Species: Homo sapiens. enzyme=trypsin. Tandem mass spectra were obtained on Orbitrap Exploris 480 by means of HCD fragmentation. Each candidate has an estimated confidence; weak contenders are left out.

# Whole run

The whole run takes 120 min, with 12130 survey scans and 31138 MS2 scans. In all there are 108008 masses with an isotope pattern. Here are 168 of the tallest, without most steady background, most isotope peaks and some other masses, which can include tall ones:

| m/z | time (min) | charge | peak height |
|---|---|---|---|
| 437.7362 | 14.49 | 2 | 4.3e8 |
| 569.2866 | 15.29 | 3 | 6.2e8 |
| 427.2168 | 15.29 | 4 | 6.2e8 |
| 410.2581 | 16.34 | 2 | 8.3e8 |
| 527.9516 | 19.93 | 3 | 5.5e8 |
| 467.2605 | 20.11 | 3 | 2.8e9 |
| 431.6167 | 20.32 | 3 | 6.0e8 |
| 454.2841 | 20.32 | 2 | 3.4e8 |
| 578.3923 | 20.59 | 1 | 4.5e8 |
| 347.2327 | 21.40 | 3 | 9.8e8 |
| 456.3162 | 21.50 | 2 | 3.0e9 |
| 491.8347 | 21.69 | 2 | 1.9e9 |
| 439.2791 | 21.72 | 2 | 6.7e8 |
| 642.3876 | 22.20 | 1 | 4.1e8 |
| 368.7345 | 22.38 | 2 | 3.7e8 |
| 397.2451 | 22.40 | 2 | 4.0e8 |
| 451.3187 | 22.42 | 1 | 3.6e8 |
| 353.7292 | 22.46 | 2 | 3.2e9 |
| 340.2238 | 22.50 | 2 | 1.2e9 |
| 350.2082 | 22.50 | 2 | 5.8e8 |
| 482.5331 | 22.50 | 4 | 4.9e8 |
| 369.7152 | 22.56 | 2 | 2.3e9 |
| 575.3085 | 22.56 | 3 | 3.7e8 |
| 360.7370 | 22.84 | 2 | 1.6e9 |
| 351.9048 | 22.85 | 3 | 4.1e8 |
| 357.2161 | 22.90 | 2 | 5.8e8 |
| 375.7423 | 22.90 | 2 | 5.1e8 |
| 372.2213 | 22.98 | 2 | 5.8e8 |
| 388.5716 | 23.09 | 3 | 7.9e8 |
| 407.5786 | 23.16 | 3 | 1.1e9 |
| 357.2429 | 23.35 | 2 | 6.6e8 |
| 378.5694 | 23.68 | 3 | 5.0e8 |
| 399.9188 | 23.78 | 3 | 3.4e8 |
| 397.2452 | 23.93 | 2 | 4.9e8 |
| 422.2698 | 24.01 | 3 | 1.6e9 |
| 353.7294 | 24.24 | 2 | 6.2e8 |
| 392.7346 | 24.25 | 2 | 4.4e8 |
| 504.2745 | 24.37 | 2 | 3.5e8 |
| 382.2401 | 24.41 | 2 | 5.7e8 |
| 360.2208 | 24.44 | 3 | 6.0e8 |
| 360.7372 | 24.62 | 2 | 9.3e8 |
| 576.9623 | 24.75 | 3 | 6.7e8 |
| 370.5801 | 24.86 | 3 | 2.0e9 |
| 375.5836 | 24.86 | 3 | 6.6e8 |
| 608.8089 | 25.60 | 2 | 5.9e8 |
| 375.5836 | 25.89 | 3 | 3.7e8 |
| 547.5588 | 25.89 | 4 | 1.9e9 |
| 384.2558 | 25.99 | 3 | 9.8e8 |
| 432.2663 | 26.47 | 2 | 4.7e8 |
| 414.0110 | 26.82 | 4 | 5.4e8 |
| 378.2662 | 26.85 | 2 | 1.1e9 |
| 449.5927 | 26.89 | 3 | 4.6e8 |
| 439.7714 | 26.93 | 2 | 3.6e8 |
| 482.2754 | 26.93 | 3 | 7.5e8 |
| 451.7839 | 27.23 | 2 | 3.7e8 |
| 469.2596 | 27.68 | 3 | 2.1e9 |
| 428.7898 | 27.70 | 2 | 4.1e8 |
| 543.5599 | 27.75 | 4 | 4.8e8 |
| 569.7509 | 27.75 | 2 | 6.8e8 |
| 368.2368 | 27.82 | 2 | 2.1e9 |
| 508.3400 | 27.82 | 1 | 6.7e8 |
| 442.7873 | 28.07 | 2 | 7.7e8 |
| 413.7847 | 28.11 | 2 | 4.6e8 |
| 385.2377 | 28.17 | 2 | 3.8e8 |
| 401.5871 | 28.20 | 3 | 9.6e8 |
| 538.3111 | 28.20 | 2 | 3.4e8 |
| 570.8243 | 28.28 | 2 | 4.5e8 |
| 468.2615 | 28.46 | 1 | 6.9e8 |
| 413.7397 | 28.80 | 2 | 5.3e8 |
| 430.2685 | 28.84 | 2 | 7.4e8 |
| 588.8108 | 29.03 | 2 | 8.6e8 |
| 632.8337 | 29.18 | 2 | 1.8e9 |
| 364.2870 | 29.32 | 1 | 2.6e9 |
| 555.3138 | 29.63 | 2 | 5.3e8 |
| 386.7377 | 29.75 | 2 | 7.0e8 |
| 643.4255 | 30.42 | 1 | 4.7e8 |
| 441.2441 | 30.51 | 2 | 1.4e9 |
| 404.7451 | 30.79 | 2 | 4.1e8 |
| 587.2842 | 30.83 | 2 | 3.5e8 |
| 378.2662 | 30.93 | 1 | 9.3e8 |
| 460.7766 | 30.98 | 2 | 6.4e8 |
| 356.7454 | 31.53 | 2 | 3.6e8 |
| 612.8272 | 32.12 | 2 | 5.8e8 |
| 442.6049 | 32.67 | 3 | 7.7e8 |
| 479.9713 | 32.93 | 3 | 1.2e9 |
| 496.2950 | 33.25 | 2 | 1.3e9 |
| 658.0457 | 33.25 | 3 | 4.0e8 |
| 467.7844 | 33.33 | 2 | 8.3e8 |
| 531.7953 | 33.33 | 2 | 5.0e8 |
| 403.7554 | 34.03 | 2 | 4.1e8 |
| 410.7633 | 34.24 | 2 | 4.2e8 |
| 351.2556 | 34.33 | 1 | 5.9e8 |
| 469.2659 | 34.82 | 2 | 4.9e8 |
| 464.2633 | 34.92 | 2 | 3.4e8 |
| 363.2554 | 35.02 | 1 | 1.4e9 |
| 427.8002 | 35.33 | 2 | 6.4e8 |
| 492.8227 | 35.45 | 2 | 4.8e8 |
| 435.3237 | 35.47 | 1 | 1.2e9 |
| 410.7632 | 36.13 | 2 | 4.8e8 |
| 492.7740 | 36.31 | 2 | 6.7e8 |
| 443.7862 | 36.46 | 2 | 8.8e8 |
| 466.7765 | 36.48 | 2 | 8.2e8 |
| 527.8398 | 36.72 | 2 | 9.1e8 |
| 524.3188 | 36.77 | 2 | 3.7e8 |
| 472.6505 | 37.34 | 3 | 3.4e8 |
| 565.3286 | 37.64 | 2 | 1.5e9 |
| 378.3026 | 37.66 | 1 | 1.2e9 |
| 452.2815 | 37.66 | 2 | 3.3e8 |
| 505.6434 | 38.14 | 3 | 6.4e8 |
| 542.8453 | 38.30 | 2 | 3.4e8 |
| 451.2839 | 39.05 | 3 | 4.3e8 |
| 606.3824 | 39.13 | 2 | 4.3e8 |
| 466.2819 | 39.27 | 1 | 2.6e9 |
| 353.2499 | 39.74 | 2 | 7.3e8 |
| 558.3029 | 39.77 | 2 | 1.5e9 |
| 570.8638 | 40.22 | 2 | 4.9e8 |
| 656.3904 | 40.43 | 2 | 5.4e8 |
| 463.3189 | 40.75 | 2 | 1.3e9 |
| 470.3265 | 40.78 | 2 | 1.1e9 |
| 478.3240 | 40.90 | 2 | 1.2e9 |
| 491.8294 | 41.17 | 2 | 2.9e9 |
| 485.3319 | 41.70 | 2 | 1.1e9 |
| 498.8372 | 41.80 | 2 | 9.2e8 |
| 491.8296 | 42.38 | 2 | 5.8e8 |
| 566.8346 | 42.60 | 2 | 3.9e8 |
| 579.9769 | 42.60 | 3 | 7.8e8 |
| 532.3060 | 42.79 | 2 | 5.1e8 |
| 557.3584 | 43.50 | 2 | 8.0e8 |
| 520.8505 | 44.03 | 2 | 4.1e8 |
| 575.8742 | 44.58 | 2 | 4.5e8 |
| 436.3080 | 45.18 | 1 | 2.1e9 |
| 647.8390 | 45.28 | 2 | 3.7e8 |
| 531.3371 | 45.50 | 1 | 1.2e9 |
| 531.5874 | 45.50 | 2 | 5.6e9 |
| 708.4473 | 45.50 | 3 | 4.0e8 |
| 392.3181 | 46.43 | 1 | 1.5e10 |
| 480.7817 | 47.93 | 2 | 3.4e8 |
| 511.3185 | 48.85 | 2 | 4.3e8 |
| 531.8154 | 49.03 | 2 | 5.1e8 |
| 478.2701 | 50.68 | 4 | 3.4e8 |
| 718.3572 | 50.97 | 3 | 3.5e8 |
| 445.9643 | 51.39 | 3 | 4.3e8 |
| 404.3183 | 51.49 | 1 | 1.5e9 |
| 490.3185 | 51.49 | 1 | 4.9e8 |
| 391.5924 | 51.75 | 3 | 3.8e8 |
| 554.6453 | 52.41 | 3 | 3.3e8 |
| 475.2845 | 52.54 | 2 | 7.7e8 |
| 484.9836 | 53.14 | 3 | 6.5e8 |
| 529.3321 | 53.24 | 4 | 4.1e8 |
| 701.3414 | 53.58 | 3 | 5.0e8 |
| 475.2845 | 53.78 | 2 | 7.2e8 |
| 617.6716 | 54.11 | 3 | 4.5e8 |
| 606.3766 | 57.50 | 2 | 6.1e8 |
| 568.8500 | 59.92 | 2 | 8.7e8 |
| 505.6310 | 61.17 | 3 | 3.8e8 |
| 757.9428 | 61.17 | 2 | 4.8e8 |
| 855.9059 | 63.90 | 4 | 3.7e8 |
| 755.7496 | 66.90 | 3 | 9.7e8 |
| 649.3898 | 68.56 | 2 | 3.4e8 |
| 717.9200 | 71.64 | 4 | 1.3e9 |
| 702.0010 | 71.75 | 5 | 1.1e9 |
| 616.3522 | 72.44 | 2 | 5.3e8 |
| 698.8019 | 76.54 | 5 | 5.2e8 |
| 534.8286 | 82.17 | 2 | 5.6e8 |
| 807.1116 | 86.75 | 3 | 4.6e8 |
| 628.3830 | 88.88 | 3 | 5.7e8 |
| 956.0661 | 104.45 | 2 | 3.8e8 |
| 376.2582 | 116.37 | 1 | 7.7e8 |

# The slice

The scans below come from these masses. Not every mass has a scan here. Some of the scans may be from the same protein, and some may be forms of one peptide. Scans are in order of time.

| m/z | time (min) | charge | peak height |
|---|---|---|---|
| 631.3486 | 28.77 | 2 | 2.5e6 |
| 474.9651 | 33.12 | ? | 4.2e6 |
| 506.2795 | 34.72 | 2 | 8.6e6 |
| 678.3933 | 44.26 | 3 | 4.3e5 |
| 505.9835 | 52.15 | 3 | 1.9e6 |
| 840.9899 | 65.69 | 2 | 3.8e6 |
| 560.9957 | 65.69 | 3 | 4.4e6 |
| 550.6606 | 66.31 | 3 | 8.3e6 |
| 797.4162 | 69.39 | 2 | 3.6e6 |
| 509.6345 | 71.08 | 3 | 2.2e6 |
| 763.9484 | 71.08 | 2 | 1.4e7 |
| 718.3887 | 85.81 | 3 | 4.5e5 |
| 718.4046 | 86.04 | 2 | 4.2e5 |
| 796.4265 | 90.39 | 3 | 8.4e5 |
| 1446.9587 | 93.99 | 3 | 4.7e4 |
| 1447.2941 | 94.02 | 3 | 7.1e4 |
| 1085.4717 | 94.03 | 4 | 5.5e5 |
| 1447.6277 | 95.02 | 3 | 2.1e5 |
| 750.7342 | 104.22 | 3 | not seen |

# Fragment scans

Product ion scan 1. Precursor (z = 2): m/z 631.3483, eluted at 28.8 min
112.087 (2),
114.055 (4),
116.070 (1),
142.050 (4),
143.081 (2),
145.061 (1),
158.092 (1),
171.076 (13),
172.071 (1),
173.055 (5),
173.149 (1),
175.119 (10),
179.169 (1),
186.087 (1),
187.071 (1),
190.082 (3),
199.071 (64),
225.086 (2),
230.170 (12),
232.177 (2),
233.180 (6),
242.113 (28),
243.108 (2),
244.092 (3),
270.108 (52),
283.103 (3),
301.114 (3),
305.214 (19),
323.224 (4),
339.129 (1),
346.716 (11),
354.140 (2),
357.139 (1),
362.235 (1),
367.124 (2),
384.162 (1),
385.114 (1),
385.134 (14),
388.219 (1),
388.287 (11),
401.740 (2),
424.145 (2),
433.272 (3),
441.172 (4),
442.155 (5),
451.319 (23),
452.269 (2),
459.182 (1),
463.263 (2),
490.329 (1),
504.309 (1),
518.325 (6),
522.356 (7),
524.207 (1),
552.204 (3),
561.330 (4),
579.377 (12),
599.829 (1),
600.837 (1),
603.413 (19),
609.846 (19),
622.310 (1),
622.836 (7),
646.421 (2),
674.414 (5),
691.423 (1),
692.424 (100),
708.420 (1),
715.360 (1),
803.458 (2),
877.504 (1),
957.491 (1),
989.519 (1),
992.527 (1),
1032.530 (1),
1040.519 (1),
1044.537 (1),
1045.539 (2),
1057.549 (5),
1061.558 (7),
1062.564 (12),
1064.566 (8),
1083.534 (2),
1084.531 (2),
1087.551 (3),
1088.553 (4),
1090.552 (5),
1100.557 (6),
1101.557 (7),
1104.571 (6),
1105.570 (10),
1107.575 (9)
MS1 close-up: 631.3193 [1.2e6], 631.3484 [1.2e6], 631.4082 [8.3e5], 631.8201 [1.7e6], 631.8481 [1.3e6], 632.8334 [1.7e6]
Candidate sequences: no peptide assigned

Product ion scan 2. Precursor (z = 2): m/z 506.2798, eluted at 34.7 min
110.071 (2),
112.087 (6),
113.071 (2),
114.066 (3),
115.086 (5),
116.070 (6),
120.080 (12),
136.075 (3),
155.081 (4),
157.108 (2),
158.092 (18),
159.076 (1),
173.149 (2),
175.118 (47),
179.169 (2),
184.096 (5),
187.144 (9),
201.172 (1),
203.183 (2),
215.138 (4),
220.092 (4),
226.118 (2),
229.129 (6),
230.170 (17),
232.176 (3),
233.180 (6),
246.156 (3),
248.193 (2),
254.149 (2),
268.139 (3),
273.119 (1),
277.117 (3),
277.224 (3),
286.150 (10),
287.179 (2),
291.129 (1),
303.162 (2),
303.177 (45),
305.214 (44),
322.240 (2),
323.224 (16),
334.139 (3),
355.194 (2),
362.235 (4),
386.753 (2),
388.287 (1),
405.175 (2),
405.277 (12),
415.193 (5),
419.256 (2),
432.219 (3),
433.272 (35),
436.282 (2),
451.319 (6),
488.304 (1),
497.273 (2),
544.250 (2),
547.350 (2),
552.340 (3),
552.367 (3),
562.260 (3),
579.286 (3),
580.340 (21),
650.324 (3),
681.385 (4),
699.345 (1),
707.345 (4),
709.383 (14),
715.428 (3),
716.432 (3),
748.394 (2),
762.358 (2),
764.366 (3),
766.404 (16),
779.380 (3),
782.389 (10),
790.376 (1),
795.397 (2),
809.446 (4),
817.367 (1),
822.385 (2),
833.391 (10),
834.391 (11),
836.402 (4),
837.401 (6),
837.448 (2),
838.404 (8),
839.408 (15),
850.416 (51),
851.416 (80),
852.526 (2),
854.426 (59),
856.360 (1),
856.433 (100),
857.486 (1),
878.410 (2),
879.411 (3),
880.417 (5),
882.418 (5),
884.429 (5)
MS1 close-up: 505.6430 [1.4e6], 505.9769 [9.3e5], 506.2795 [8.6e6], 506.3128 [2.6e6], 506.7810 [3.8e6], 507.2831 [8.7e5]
Candidate sequences:
1) (tmtpro)-GAFEGAR | confident
Ion assignments: 175.118 is y1 | 303.177 is y3 | 305.214 is intact tag | 433.272 is b2 | 580.340 is b3 | 158.092 is y1-NH3 | 766.404 is b5 | 709.383 is b4 | 120.080 is immonium F | 405.277 is a2 | 286.150 is y3-NH3 | 229.129 is y2-NH3 | 112.087 is immonium R-NH3 | 415.193 is y4-NH3 | 362.235 is b1 | 681.385 is a4 | 809.446 is a6 | 579.286 is y5 | 334.139 is internal FEG | 650.324 is y6 | 246.156 is y2 | 562.260 is y5-NH3 | 432.219 is y4 | 552.340 is a3 | 837.448 is b6 | 497.273 is parent-H2O++ | 157.108 is y1-H2O | 405.175 is internal AFEG | 748.394 is b5-H2O

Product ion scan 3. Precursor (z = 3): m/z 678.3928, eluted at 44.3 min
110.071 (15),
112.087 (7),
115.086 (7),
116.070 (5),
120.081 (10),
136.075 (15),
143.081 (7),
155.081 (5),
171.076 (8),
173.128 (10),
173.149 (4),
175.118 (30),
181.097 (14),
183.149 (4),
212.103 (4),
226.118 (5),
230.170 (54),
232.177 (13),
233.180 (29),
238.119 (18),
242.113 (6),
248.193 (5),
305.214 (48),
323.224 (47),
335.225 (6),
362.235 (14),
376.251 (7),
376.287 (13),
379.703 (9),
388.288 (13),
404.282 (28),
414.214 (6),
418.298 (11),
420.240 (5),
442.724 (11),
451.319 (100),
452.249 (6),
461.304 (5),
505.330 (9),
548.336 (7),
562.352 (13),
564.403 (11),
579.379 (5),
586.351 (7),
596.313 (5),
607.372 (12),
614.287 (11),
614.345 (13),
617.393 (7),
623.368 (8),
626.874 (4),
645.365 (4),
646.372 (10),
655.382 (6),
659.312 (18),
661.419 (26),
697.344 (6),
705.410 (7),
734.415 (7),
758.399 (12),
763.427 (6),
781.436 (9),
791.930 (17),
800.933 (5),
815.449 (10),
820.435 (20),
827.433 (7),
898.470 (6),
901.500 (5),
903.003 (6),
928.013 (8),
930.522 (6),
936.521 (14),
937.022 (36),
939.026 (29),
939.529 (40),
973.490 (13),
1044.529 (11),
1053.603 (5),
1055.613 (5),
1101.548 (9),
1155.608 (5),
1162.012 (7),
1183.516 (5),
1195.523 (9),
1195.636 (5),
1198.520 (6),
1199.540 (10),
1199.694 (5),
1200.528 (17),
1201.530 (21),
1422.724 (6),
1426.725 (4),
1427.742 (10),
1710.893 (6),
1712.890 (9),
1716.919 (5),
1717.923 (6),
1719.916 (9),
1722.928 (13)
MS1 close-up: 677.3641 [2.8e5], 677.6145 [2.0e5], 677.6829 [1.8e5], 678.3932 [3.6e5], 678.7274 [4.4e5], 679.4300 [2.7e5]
Candidate sequences:
1) (tmtpro)-VTAEDK(tmtpro)GTGN(deam)K(tmtpro) | confident
Ion assignments: 451.319 is y1 | 305.214 is intact tag | 404.282 is b1 | 820.435 is b5 | 791.930 is b10++ | 376.287 is a1 | 607.372 is y6++ | 815.449 is y10++ | 646.372 is b7-H2O++ | 781.436 is y5 | 505.330 is b2 | 623.368 is y3 | 548.336 is y2-H2O | 734.415 is b9++ | 705.410 is b4 | 655.382 is b7++ | 763.427 is y5-H2O | 626.874 is b6++

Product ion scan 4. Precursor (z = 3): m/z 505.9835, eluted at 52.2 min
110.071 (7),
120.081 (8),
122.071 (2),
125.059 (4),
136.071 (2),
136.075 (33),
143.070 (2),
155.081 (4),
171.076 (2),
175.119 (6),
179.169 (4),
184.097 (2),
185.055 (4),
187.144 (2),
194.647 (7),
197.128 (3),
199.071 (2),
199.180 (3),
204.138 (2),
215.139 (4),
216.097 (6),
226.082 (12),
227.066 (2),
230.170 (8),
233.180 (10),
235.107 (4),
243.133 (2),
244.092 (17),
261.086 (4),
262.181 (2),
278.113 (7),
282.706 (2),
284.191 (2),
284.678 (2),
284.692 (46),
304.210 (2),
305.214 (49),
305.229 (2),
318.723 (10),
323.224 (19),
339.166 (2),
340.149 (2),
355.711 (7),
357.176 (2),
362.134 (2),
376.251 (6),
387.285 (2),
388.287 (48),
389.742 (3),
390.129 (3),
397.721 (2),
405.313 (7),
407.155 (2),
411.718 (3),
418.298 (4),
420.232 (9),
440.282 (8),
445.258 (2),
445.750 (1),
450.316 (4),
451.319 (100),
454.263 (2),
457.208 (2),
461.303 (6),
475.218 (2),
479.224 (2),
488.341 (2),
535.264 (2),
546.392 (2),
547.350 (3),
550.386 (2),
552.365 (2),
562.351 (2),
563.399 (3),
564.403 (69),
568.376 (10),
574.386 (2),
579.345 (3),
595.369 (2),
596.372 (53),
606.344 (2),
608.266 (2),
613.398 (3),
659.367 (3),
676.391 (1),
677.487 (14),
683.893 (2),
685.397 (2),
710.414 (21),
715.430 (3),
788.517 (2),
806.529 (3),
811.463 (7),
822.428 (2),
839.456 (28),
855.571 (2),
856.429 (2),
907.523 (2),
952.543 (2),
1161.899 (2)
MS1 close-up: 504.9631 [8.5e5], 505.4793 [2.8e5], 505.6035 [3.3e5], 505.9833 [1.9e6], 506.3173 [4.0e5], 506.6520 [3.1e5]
Candidate sequences:
1) K(tmtpro)YNELLK(tmtpro) | possible
Ion assignments: 451.319 is y1 | 564.403 is y2 | 596.372 is b2 | 305.214 is intact tag | 136.075 is immonium Y | 839.456 is b4 | 710.414 is b3 | 244.092 is internal NE | 677.487 is y3 | 226.082 is internal NE-H2O | 568.376 is a2 | 420.232 is b4++ | 278.113 is internal YN | 811.463 is a4 | 405.313 is a1 | 355.711 is b3++ | 216.097 is internal NE-CO | 215.139 is internal EL-CO | 411.718 is b4-NH3++ | 579.345 is b2-NH3 | 806.529 is y4 | 282.706 is y2++ | 339.166 is internal NEL-H2O | 546.392 is y2-H2O | 357.176 is internal NEL | 407.155 is internal YNE | 243.133 is internal EL | 822.428 is b4-NH3 | 952.543 is b5 | 788.517 is y4-H2O

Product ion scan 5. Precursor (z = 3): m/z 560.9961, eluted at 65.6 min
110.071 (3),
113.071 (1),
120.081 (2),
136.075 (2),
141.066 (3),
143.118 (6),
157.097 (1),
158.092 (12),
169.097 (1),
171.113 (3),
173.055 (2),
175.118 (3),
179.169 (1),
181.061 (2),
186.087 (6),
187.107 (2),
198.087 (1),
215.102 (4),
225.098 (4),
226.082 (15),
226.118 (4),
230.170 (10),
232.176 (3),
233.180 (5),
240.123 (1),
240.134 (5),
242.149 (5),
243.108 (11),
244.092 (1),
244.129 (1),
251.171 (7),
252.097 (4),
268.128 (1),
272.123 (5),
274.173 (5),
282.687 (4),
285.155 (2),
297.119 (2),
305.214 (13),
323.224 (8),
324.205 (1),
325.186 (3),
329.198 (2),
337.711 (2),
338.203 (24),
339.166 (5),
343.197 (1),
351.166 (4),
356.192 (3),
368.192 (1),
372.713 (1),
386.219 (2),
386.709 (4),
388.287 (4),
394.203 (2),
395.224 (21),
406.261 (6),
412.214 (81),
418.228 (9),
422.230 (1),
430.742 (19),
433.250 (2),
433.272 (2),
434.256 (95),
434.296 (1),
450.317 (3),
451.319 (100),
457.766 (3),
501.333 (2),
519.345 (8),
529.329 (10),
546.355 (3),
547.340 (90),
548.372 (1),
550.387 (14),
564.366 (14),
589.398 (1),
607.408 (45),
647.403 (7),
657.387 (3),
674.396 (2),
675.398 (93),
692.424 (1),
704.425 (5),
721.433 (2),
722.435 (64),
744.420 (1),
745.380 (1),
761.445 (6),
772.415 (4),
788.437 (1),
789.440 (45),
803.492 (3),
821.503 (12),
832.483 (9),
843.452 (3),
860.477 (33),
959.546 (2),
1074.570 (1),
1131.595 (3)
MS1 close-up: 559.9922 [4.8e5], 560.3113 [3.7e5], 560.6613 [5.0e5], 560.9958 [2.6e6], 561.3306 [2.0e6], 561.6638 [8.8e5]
Candidate sequences:
1) (tmtpro)-EIQNAVN(deam)GVK(tmtpro) | confident
Ion assignments: 451.319 is y1 | 434.256 is b1 | 675.398 is b3 | 547.340 is b2 | 722.435 is y4 | 789.440 is b4 | 607.408 is y3 | 860.477 is b5 | 550.387 is y2 | 305.214 is intact tag | 821.503 is y5 | 158.092 is internal NA-CO | 243.108 is internal QN | 529.329 is b2-H2O | 832.483 is a5 | 519.345 is a2 | 647.403 is a3 | 406.261 is a1 | 186.087 is internal NA | 761.445 is a4 | 143.118 is internal AV-CO | 704.425 is y4-H2O | 242.149 is internal IQ | 272.123 is internal VN(deam)G | 772.415 is b4-NH3 | 215.102 is internal VN(deam) | 356.192 is internal IQN | 843.452 is b5-NH3 | 1131.595 is b8 | 657.387 is b3-H2O | 171.113 is internal AV | 285.155 is internal NAV | 173.055 is internal N(deam)G | 187.107 is internal VN(deam)-CO | 959.546 is b6 | 1074.570 is b7 | 589.398 is y3-H2O | 434.296 is y1-NH3 | 157.097 is internal GV

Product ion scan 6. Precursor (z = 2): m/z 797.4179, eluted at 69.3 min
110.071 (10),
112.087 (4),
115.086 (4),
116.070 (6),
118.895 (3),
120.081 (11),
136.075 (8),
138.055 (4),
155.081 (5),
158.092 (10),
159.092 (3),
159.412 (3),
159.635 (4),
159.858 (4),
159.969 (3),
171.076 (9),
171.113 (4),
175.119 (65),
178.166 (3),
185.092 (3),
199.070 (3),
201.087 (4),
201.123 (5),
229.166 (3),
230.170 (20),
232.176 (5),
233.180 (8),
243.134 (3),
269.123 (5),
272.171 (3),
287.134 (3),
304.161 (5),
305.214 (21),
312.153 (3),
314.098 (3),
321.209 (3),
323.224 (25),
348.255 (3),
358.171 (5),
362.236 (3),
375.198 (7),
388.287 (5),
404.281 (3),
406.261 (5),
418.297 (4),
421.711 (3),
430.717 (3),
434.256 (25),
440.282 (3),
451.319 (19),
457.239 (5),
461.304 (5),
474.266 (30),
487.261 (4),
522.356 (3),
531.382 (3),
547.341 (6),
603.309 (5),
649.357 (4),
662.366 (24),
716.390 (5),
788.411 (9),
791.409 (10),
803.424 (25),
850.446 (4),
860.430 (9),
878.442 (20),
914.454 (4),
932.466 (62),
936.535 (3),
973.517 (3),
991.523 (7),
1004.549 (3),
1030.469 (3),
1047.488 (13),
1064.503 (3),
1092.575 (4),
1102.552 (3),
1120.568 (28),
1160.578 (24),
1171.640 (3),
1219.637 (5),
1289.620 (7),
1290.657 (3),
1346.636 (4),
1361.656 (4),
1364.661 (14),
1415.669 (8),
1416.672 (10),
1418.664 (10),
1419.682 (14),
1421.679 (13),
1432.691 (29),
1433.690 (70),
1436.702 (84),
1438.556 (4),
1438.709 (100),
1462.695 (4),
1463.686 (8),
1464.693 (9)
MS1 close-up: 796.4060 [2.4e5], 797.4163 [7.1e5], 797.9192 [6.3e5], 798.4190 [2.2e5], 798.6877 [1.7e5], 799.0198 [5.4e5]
Candidate sequences:
1) (tmtpro)-ELDESLQ(deam)VAER | confident
Ion assignments: 175.119 is y1 | 932.466 is y8 | 474.266 is y4 | 1120.568 is b7 | 803.424 is y7 | 434.256 is b1 | 662.366 is b3 | 1160.578 is y10 | 305.214 is intact tag | 878.442 is b5 | 1047.488 is y9 | 158.092 is y1-NH3 | 791.409 is b4 | 860.430 is b5-H2O | 788.411 is parent-H2O++ | 375.198 is y3 | 991.523 is b6 | 547.341 is b2 | 716.390 is y6 | 358.171 is y3-NH3 | 406.261 is a1 | 603.309 is y5 | 1219.637 is b8 | 457.239 is y4-NH3 | 304.161 is y2 | 914.454 is y8-H2O | 1092.575 is a7 | 112.087 is immonium R-NH3 | 850.446 is a5 | 1030.469 is y9-NH3 | 973.517 is b6-H2O | 287.134 is y2-NH3 | 1102.552 is b7-H2O

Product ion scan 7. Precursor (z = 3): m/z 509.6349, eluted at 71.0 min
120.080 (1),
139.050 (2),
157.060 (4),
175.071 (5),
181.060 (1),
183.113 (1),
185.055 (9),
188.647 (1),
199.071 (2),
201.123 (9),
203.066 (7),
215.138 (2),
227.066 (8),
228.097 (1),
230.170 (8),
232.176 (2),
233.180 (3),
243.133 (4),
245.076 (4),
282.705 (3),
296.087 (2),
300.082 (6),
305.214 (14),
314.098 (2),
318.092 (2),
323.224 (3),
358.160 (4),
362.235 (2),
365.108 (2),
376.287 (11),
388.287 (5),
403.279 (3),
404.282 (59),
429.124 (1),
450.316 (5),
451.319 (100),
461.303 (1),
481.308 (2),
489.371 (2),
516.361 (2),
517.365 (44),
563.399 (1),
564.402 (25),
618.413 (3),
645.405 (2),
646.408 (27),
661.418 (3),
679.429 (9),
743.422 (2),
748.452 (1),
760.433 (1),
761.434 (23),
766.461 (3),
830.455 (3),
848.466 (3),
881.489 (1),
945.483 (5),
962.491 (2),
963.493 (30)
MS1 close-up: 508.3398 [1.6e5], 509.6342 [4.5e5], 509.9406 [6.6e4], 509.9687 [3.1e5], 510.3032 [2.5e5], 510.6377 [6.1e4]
Candidate sequences:
1) (tmtpro)-VLEDSDLK(tmtpro) | confident
Ion assignments: 451.319 is y1 | 404.282 is b1 | 517.365 is b2 | 963.493 is b6 | 646.408 is b3 | 564.402 is y2 | 761.434 is b4 | 305.214 is intact tag | 376.287 is a1 | 185.055 is internal DS-H2O | 679.429 is y3 | 227.066 is internal ED-H2O | 203.066 is internal DS | 300.082 is internal DSD-H2O | 945.483 is b6-H2O | 175.071 is internal DS-CO | 243.133 is internal LE | 358.160 is internal LED | 245.076 is internal ED | 766.461 is y4 | 618.413 is a3 | 830.455 is b5-H2O | 282.705 is y2++ | 661.418 is y3-H2O | 848.466 is b5 | 318.092 is internal DSD | 215.138 is internal LE-CO | 489.371 is a2 | 743.422 is b4-H2O | 748.452 is y4-H2O | 881.489 is y5

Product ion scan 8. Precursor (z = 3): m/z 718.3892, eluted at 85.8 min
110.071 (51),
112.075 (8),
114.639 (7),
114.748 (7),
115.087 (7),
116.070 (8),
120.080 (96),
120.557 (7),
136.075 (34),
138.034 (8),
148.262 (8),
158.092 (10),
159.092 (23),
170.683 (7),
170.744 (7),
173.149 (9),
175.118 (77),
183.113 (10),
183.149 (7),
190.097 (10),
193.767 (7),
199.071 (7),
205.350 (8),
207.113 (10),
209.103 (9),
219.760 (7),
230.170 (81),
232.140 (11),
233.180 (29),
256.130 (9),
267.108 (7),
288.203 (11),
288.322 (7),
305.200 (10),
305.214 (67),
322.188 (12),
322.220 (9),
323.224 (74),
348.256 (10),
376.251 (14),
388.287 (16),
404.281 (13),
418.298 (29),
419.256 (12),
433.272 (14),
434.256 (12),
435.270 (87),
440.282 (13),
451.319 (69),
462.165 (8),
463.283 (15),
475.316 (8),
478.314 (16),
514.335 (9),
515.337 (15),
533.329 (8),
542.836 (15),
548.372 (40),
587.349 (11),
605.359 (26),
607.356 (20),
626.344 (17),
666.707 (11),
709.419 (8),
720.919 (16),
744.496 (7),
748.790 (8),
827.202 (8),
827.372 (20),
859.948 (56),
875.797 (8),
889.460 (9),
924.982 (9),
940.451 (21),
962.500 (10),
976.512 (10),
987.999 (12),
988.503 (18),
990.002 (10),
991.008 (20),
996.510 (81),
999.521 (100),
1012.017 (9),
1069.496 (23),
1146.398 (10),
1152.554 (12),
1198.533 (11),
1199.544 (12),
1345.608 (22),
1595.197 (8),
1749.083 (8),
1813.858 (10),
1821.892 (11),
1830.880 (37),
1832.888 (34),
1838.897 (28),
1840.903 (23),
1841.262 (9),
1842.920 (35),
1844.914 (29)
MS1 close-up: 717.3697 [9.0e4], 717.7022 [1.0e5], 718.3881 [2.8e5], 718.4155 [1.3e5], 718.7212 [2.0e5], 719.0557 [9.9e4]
Candidate sequences:
1) (tmtpro)-AK(tmtpro)FEELNM(diox)DLFR | probable
Ion assignments: 120.080 is immonium F | 435.270 is y3 | 175.118 is y1 | 305.214 is intact tag | 859.948 is b9++ | 1069.496 is y8 | 1345.608 is y10 | 940.451 is y7 | 607.356 is b5++ | 827.372 is y6 | 478.314 is b3++ | 720.919 is b7++ | 542.836 is b4++ | 376.251 is b1 | 1199.544 is y9 M+1 | 322.188 is y2 | 1198.533 is y9 | 348.256 is a1 | 158.092 is y1-NH3 | 889.460 is y11++ | 709.419 is internal K(tmtpro)FE

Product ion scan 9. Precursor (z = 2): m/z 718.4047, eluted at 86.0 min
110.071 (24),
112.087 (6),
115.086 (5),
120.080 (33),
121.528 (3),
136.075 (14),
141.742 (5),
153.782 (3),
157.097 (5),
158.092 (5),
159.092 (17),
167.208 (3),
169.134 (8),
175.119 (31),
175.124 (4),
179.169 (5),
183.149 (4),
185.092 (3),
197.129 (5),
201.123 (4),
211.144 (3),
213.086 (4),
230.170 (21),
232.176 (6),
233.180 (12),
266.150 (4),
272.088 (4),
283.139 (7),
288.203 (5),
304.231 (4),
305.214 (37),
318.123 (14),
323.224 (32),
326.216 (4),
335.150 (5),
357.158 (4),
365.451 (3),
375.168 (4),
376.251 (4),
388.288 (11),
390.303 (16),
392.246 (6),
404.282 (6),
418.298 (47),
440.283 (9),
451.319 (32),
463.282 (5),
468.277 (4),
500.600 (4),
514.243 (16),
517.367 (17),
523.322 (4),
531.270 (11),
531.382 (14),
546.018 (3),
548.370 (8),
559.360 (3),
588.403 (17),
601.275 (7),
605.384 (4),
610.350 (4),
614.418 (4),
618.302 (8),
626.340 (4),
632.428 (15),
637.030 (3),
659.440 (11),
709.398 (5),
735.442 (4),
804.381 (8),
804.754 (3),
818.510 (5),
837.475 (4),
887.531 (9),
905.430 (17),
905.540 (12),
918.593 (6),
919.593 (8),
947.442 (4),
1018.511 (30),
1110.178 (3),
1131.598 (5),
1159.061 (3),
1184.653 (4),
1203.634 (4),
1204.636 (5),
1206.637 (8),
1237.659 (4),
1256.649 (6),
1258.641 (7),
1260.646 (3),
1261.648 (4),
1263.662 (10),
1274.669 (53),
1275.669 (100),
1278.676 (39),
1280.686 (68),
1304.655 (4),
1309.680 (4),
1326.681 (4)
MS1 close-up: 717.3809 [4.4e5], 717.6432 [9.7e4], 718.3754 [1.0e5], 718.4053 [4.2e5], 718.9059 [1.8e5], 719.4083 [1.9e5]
Candidate sequences:
1) (tmtpro)-LITWSPVC(cam)R | confident
Ion assignments: 418.298 is b1 | 305.214 is intact tag | 175.119 is y1 | 1018.511 is y8 | 905.430 is y7 | 159.092 is immonium W | 514.243 is y4-NH3 | 390.303 is a1 | 632.428 is b3 | 531.382 is b2 | 318.123 is y2-NH3 | 905.540 is b5 | 531.270 is y4 | 887.531 is b5-H2O | 804.381 is y6 | 618.302 is y5 | 601.275 is y5-NH3 | 112.087 is immonium R-NH3 | 335.150 is y2 | 818.510 is b4 | 158.092 is y1-NH3 | 709.398 is parent-H2O++ | 614.418 is b3-H2O | 375.168 is internal TWS | 357.158 is internal PVC(cam)

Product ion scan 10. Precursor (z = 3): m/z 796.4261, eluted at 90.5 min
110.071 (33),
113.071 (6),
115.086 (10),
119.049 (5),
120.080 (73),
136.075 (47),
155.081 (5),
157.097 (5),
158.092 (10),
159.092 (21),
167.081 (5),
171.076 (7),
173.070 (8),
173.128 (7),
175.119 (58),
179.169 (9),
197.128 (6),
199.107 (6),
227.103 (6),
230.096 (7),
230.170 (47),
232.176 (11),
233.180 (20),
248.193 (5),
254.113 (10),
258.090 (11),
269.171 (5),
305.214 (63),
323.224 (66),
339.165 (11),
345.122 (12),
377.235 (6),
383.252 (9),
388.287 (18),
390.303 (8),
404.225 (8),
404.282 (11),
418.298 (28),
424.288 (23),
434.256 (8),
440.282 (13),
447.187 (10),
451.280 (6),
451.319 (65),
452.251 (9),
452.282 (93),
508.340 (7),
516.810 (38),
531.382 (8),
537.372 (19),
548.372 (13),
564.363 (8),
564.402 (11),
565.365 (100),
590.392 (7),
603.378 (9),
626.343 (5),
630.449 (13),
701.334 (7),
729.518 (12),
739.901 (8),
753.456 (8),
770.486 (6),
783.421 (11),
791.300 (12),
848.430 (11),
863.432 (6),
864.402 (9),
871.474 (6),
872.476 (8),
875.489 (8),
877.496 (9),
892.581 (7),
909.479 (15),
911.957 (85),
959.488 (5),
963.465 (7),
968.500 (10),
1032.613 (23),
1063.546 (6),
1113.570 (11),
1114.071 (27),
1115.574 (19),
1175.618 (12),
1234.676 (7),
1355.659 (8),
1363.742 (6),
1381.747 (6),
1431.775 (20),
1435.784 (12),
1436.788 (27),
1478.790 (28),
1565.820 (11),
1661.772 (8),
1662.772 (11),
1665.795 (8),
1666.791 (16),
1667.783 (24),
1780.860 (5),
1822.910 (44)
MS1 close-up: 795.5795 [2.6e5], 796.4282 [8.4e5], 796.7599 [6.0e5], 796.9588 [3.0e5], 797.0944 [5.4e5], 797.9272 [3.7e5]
Candidate sequences:
1) (tmtpro)-FIPC(cam)SPFSDYVYK(tmtpro)R | confident
Ion assignments: 565.365 is b2 | 452.282 is b1 | 911.957 is y12++ | 120.080 is immonium F | 305.214 is intact tag | 175.119 is y1 | 136.075 is immonium Y | 1822.910 is y12 | 516.810 is y5++ | 1478.790 is y9 | 424.288 is a1 | 1032.613 is y5 | 537.372 is a2 | 909.479 is b5 | 345.122 is internal PC(cam)S | 783.421 is y10++ | 1565.820 is y10 | 258.090 is internal PC(cam) | 968.500 is y13++ | 158.092 is y1-NH3 | 447.187 is internal PFSD | 739.901 is y9++ | 753.456 is y3-NH3 | 1355.659 is b9 | 590.392 is y2-NH3 | 1234.676 is y7 | 230.096 is internal PC(cam)-CO | 770.486 is y3 | 863.432 is y11++ | 377.235 is y3-NH3++ | 1363.742 is y8-H2O | 1381.747 is y8 | 959.488 is y13-H2O++ | 1780.860 is b12

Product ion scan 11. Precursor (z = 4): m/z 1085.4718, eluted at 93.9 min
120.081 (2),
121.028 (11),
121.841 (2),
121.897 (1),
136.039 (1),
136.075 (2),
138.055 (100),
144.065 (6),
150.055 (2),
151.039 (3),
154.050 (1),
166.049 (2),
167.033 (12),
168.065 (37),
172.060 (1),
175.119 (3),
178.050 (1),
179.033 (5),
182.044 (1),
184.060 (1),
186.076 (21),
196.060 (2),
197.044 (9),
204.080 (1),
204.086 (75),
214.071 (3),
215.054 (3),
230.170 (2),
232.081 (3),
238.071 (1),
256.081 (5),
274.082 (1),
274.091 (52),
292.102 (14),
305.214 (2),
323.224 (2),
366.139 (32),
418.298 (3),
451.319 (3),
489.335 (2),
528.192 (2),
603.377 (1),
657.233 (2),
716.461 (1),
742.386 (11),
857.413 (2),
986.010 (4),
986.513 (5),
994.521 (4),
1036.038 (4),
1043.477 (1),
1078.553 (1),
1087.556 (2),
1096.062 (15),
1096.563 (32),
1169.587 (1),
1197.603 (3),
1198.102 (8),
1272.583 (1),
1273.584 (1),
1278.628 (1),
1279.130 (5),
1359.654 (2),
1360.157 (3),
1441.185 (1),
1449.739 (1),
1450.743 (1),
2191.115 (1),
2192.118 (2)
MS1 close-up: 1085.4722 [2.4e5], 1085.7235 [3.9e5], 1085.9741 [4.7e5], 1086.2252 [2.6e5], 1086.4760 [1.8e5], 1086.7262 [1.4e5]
Candidate sequences:
1) (tmtpro)-LANLTQGEDQYYLR with an N-glycan of about 2351 Da, composition not settled | probable
Ion assignments: 138.055 is ox HexNAc fragment | 204.086 is ox HexNAc | 168.065 is ox HexNAc-2H2O | 1096.563 is Y1++ M+1 | 366.139 is ox HexHexNAc | 186.076 is ox HexNAc-H2O | 1096.062 is Y1++ | 742.386 is y5 | 144.065 is ox HexNAc fragment | 994.521 is Y0++ | 1360.157 is Y4++ M+1 | 418.298 is b1 | 175.119 is y1 | 1197.603 is Y2++ | 2192.118 is Y1 M+1 | 857.413 is y6 | 1359.654 is Y4++ | 489.335 is b2 | 136.075 is immonium Y | 528.192 is ox Hex2HexNAc | 305.214 is intact tag | 1043.477 is y8 | 1278.628 is Y3++ | 1273.584 is y10 M+1 | 603.377 is b3 | 716.461 is b4 | 1272.583 is y10 | 2191.115 is Y1

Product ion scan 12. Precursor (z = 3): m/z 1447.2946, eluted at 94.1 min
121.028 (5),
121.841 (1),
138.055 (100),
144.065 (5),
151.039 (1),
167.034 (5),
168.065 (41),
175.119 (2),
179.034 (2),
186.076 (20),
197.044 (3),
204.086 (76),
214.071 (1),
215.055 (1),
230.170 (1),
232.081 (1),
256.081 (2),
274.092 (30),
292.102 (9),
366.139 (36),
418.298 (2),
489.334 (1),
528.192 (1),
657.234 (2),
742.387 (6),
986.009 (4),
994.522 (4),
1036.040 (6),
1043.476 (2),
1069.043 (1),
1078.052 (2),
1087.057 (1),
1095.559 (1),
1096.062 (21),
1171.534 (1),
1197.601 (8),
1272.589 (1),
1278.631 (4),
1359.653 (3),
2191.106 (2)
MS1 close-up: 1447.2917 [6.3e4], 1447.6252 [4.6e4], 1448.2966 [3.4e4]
Candidate sequences:
1) (tmtpro)-LANLTQGEDQYYLR, glycosylated (about 2352 Da of glycan, composition uncertain) | probable
Ion assignments: 138.055 is ox HexNAc fragment | 204.086 is ox HexNAc | 168.065 is ox HexNAc-2H2O | 366.139 is ox HexHexNAc | 274.092 is ox NeuAc-H2O | 1096.062 is Y1++ | 186.076 is ox HexNAc-H2O | 292.102 is ox NeuAc | 1197.601 is Y2++ | 742.387 is y5 | 144.065 is ox HexNAc fragment | 994.522 is Y0++ | 1278.631 is Y3++ | 1359.653 is Y4++ | 175.119 is y1 | 657.234 is ox HexHexNAcNeuAc | 418.298 is b1 | 2191.106 is Y1 | 1043.476 is y8 | 489.334 is b2 | 528.192 is ox Hex2HexNAc | 1272.589 is y10 | 1171.534 is y9

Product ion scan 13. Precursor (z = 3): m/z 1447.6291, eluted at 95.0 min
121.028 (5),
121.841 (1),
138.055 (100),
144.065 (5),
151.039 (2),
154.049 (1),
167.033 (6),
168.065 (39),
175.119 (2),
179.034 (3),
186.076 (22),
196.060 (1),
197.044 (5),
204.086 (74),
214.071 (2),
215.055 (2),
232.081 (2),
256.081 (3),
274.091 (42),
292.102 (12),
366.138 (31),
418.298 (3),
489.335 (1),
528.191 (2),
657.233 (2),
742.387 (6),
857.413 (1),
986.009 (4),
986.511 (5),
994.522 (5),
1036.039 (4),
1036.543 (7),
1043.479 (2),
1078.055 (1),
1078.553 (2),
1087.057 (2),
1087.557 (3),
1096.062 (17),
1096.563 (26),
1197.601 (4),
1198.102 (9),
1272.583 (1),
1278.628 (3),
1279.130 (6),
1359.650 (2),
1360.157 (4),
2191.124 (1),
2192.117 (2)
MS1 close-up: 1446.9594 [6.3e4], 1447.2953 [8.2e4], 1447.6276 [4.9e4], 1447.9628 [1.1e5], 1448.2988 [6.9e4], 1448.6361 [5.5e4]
Candidate sequences:
1) (tmtpro)-LANLTQGEDQYYLR carrying about 2353 Da of N-glycan of unsettled composition | probable
Ion assignments: 138.055 is ox HexNAc fragment | 204.086 is ox HexNAc | 168.065 is ox HexNAc-2H2O | 366.138 is ox HexHexNAc | 1096.563 is Y1++ M+1 | 186.076 is ox HexNAc-H2O | 1096.062 is Y1++ | 1198.102 is Y2++ M+1 | 742.387 is y5 | 1279.130 is Y3++ M+1 | 144.065 is ox HexNAc fragment | 994.522 is Y0++ | 1197.601 is Y2++ | 1360.157 is Y4++ M+1 | 1278.628 is Y3++ | 418.298 is b1 | 2192.117 is Y1 M+1 | 1043.479 is y8 | 1359.650 is Y4++ | 528.191 is ox Hex2HexNAc | 175.119 is y1 | 489.335 is b2 | 2191.124 is Y1 | 857.413 is y6 | 1272.583 is y10

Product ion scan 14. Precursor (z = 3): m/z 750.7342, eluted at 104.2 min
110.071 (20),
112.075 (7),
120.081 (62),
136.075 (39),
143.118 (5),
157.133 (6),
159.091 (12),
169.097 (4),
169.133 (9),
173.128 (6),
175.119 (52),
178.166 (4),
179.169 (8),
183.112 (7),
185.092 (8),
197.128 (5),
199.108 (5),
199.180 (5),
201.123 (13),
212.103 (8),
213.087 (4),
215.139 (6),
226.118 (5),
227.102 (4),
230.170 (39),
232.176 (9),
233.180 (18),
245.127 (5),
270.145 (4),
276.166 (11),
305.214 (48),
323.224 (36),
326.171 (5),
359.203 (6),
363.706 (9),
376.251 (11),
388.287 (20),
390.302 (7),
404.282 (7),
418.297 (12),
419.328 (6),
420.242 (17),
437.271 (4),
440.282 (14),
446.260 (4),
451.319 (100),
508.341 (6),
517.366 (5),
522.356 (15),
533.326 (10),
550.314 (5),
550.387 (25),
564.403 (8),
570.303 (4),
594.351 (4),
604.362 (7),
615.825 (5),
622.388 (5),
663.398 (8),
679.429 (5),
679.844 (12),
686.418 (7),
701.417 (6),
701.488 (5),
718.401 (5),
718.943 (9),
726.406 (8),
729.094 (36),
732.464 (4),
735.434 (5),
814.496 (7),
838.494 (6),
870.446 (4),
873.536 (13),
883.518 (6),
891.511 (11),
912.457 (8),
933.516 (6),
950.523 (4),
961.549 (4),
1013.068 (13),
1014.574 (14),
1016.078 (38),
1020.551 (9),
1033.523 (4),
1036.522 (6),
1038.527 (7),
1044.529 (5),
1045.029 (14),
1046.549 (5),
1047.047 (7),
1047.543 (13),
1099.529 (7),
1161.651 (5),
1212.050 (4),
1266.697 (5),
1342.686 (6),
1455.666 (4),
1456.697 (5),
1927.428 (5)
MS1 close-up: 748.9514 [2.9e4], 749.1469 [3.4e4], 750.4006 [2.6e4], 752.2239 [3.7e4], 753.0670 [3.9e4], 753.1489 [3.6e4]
Candidate sequences:
1) (tmtpro)-ASSIIDELFQDRFFTR with an M+1 precursor | confident
Ion assignments: 120.081 is immonium F | 175.119 is y1 | 305.214 is intact tag | 679.844 is y10++ | 891.511 is b6 | 276.166 is y2 | 376.251 is b1 | 1020.551 is b7 | 363.706 is y5++ | 726.406 is y5 | 663.398 is b4 | 1099.529 is y8-NH3 | 550.314 is b3 | 570.303 is y4

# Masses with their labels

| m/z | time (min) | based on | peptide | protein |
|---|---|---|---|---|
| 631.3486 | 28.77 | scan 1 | unassigned | - |
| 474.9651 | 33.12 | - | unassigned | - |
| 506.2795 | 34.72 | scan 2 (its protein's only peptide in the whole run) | (tmtpro)-GAFEGAR | MRC2 (rests on one peptide) |
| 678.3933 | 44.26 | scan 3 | (tmtpro)-VTAEDK(tmtpro)GTGN(deam)K(tmtpro) | HSPA5 |
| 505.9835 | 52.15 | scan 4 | K(tmtpro)YNELLK(tmtpro) (uncertain) | CLU, if the peptide is right |
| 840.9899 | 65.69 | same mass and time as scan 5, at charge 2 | (tmtpro)-EIQNAVN(deam)GVK(tmtpro) | CLU |
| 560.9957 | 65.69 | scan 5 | (tmtpro)-EIQNAVN(deam)GVK(tmtpro) | CLU |
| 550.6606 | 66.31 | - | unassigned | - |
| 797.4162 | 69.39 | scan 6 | (tmtpro)-ELDESLQ(deam)VAER | CLU |
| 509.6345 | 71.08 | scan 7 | (tmtpro)-VLEDSDLK(tmtpro) | HSPA5 |
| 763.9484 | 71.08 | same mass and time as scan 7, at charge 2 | (tmtpro)-VLEDSDLK(tmtpro) | HSPA5 |
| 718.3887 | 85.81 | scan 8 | (tmtpro)-AK(tmtpro)FEELNM(diox)DLFR | HSPA5 |
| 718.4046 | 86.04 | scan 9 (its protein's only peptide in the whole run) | (tmtpro)-LITWSPVC(cam)R | GPX1 (rests on one peptide) |
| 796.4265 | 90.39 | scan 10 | (tmtpro)-FIPC(cam)SPFSDYVYK(tmtpro)R | DPYSL3 |
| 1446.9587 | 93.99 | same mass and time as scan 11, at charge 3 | (tmtpro)-LANLTQGEDQYYLR plus an N-glycan near 2351 Da; its composition is open | CLU |
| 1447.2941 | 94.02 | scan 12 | (tmtpro)-LANLTQGEDQYYLR, glycosylated (about 2352 Da of glycan, composition uncertain) | CLU |
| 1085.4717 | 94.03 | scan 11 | (tmtpro)-LANLTQGEDQYYLR, glycosylated (about 2351 Da of glycan, composition uncertain) | CLU |
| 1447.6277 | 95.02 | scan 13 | (tmtpro)-LANLTQGEDQYYLR, glycosylated (about 2353 Da of glycan, composition uncertain) | CLU |
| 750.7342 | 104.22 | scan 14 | (tmtpro)-ASSIIDELFQDRFFTR with an M+1 precursor | CLU |

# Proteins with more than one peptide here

- Scans 3, 7 and 8: 3 peptides of Endoplasmic reticulum chaperone BiP (HSPA5, P11021). These scans cover residues 325-336, 345-352 and 511-521 of its 654 residues.
- Scans 5, 6, 11, 12, 13 and 14: 4 peptides of Clusterin (CLU, P10909). These scans cover residues 45-54, 183-198, 326-336 and 372-385 of its 449 residues. Scan 4 may belong here too.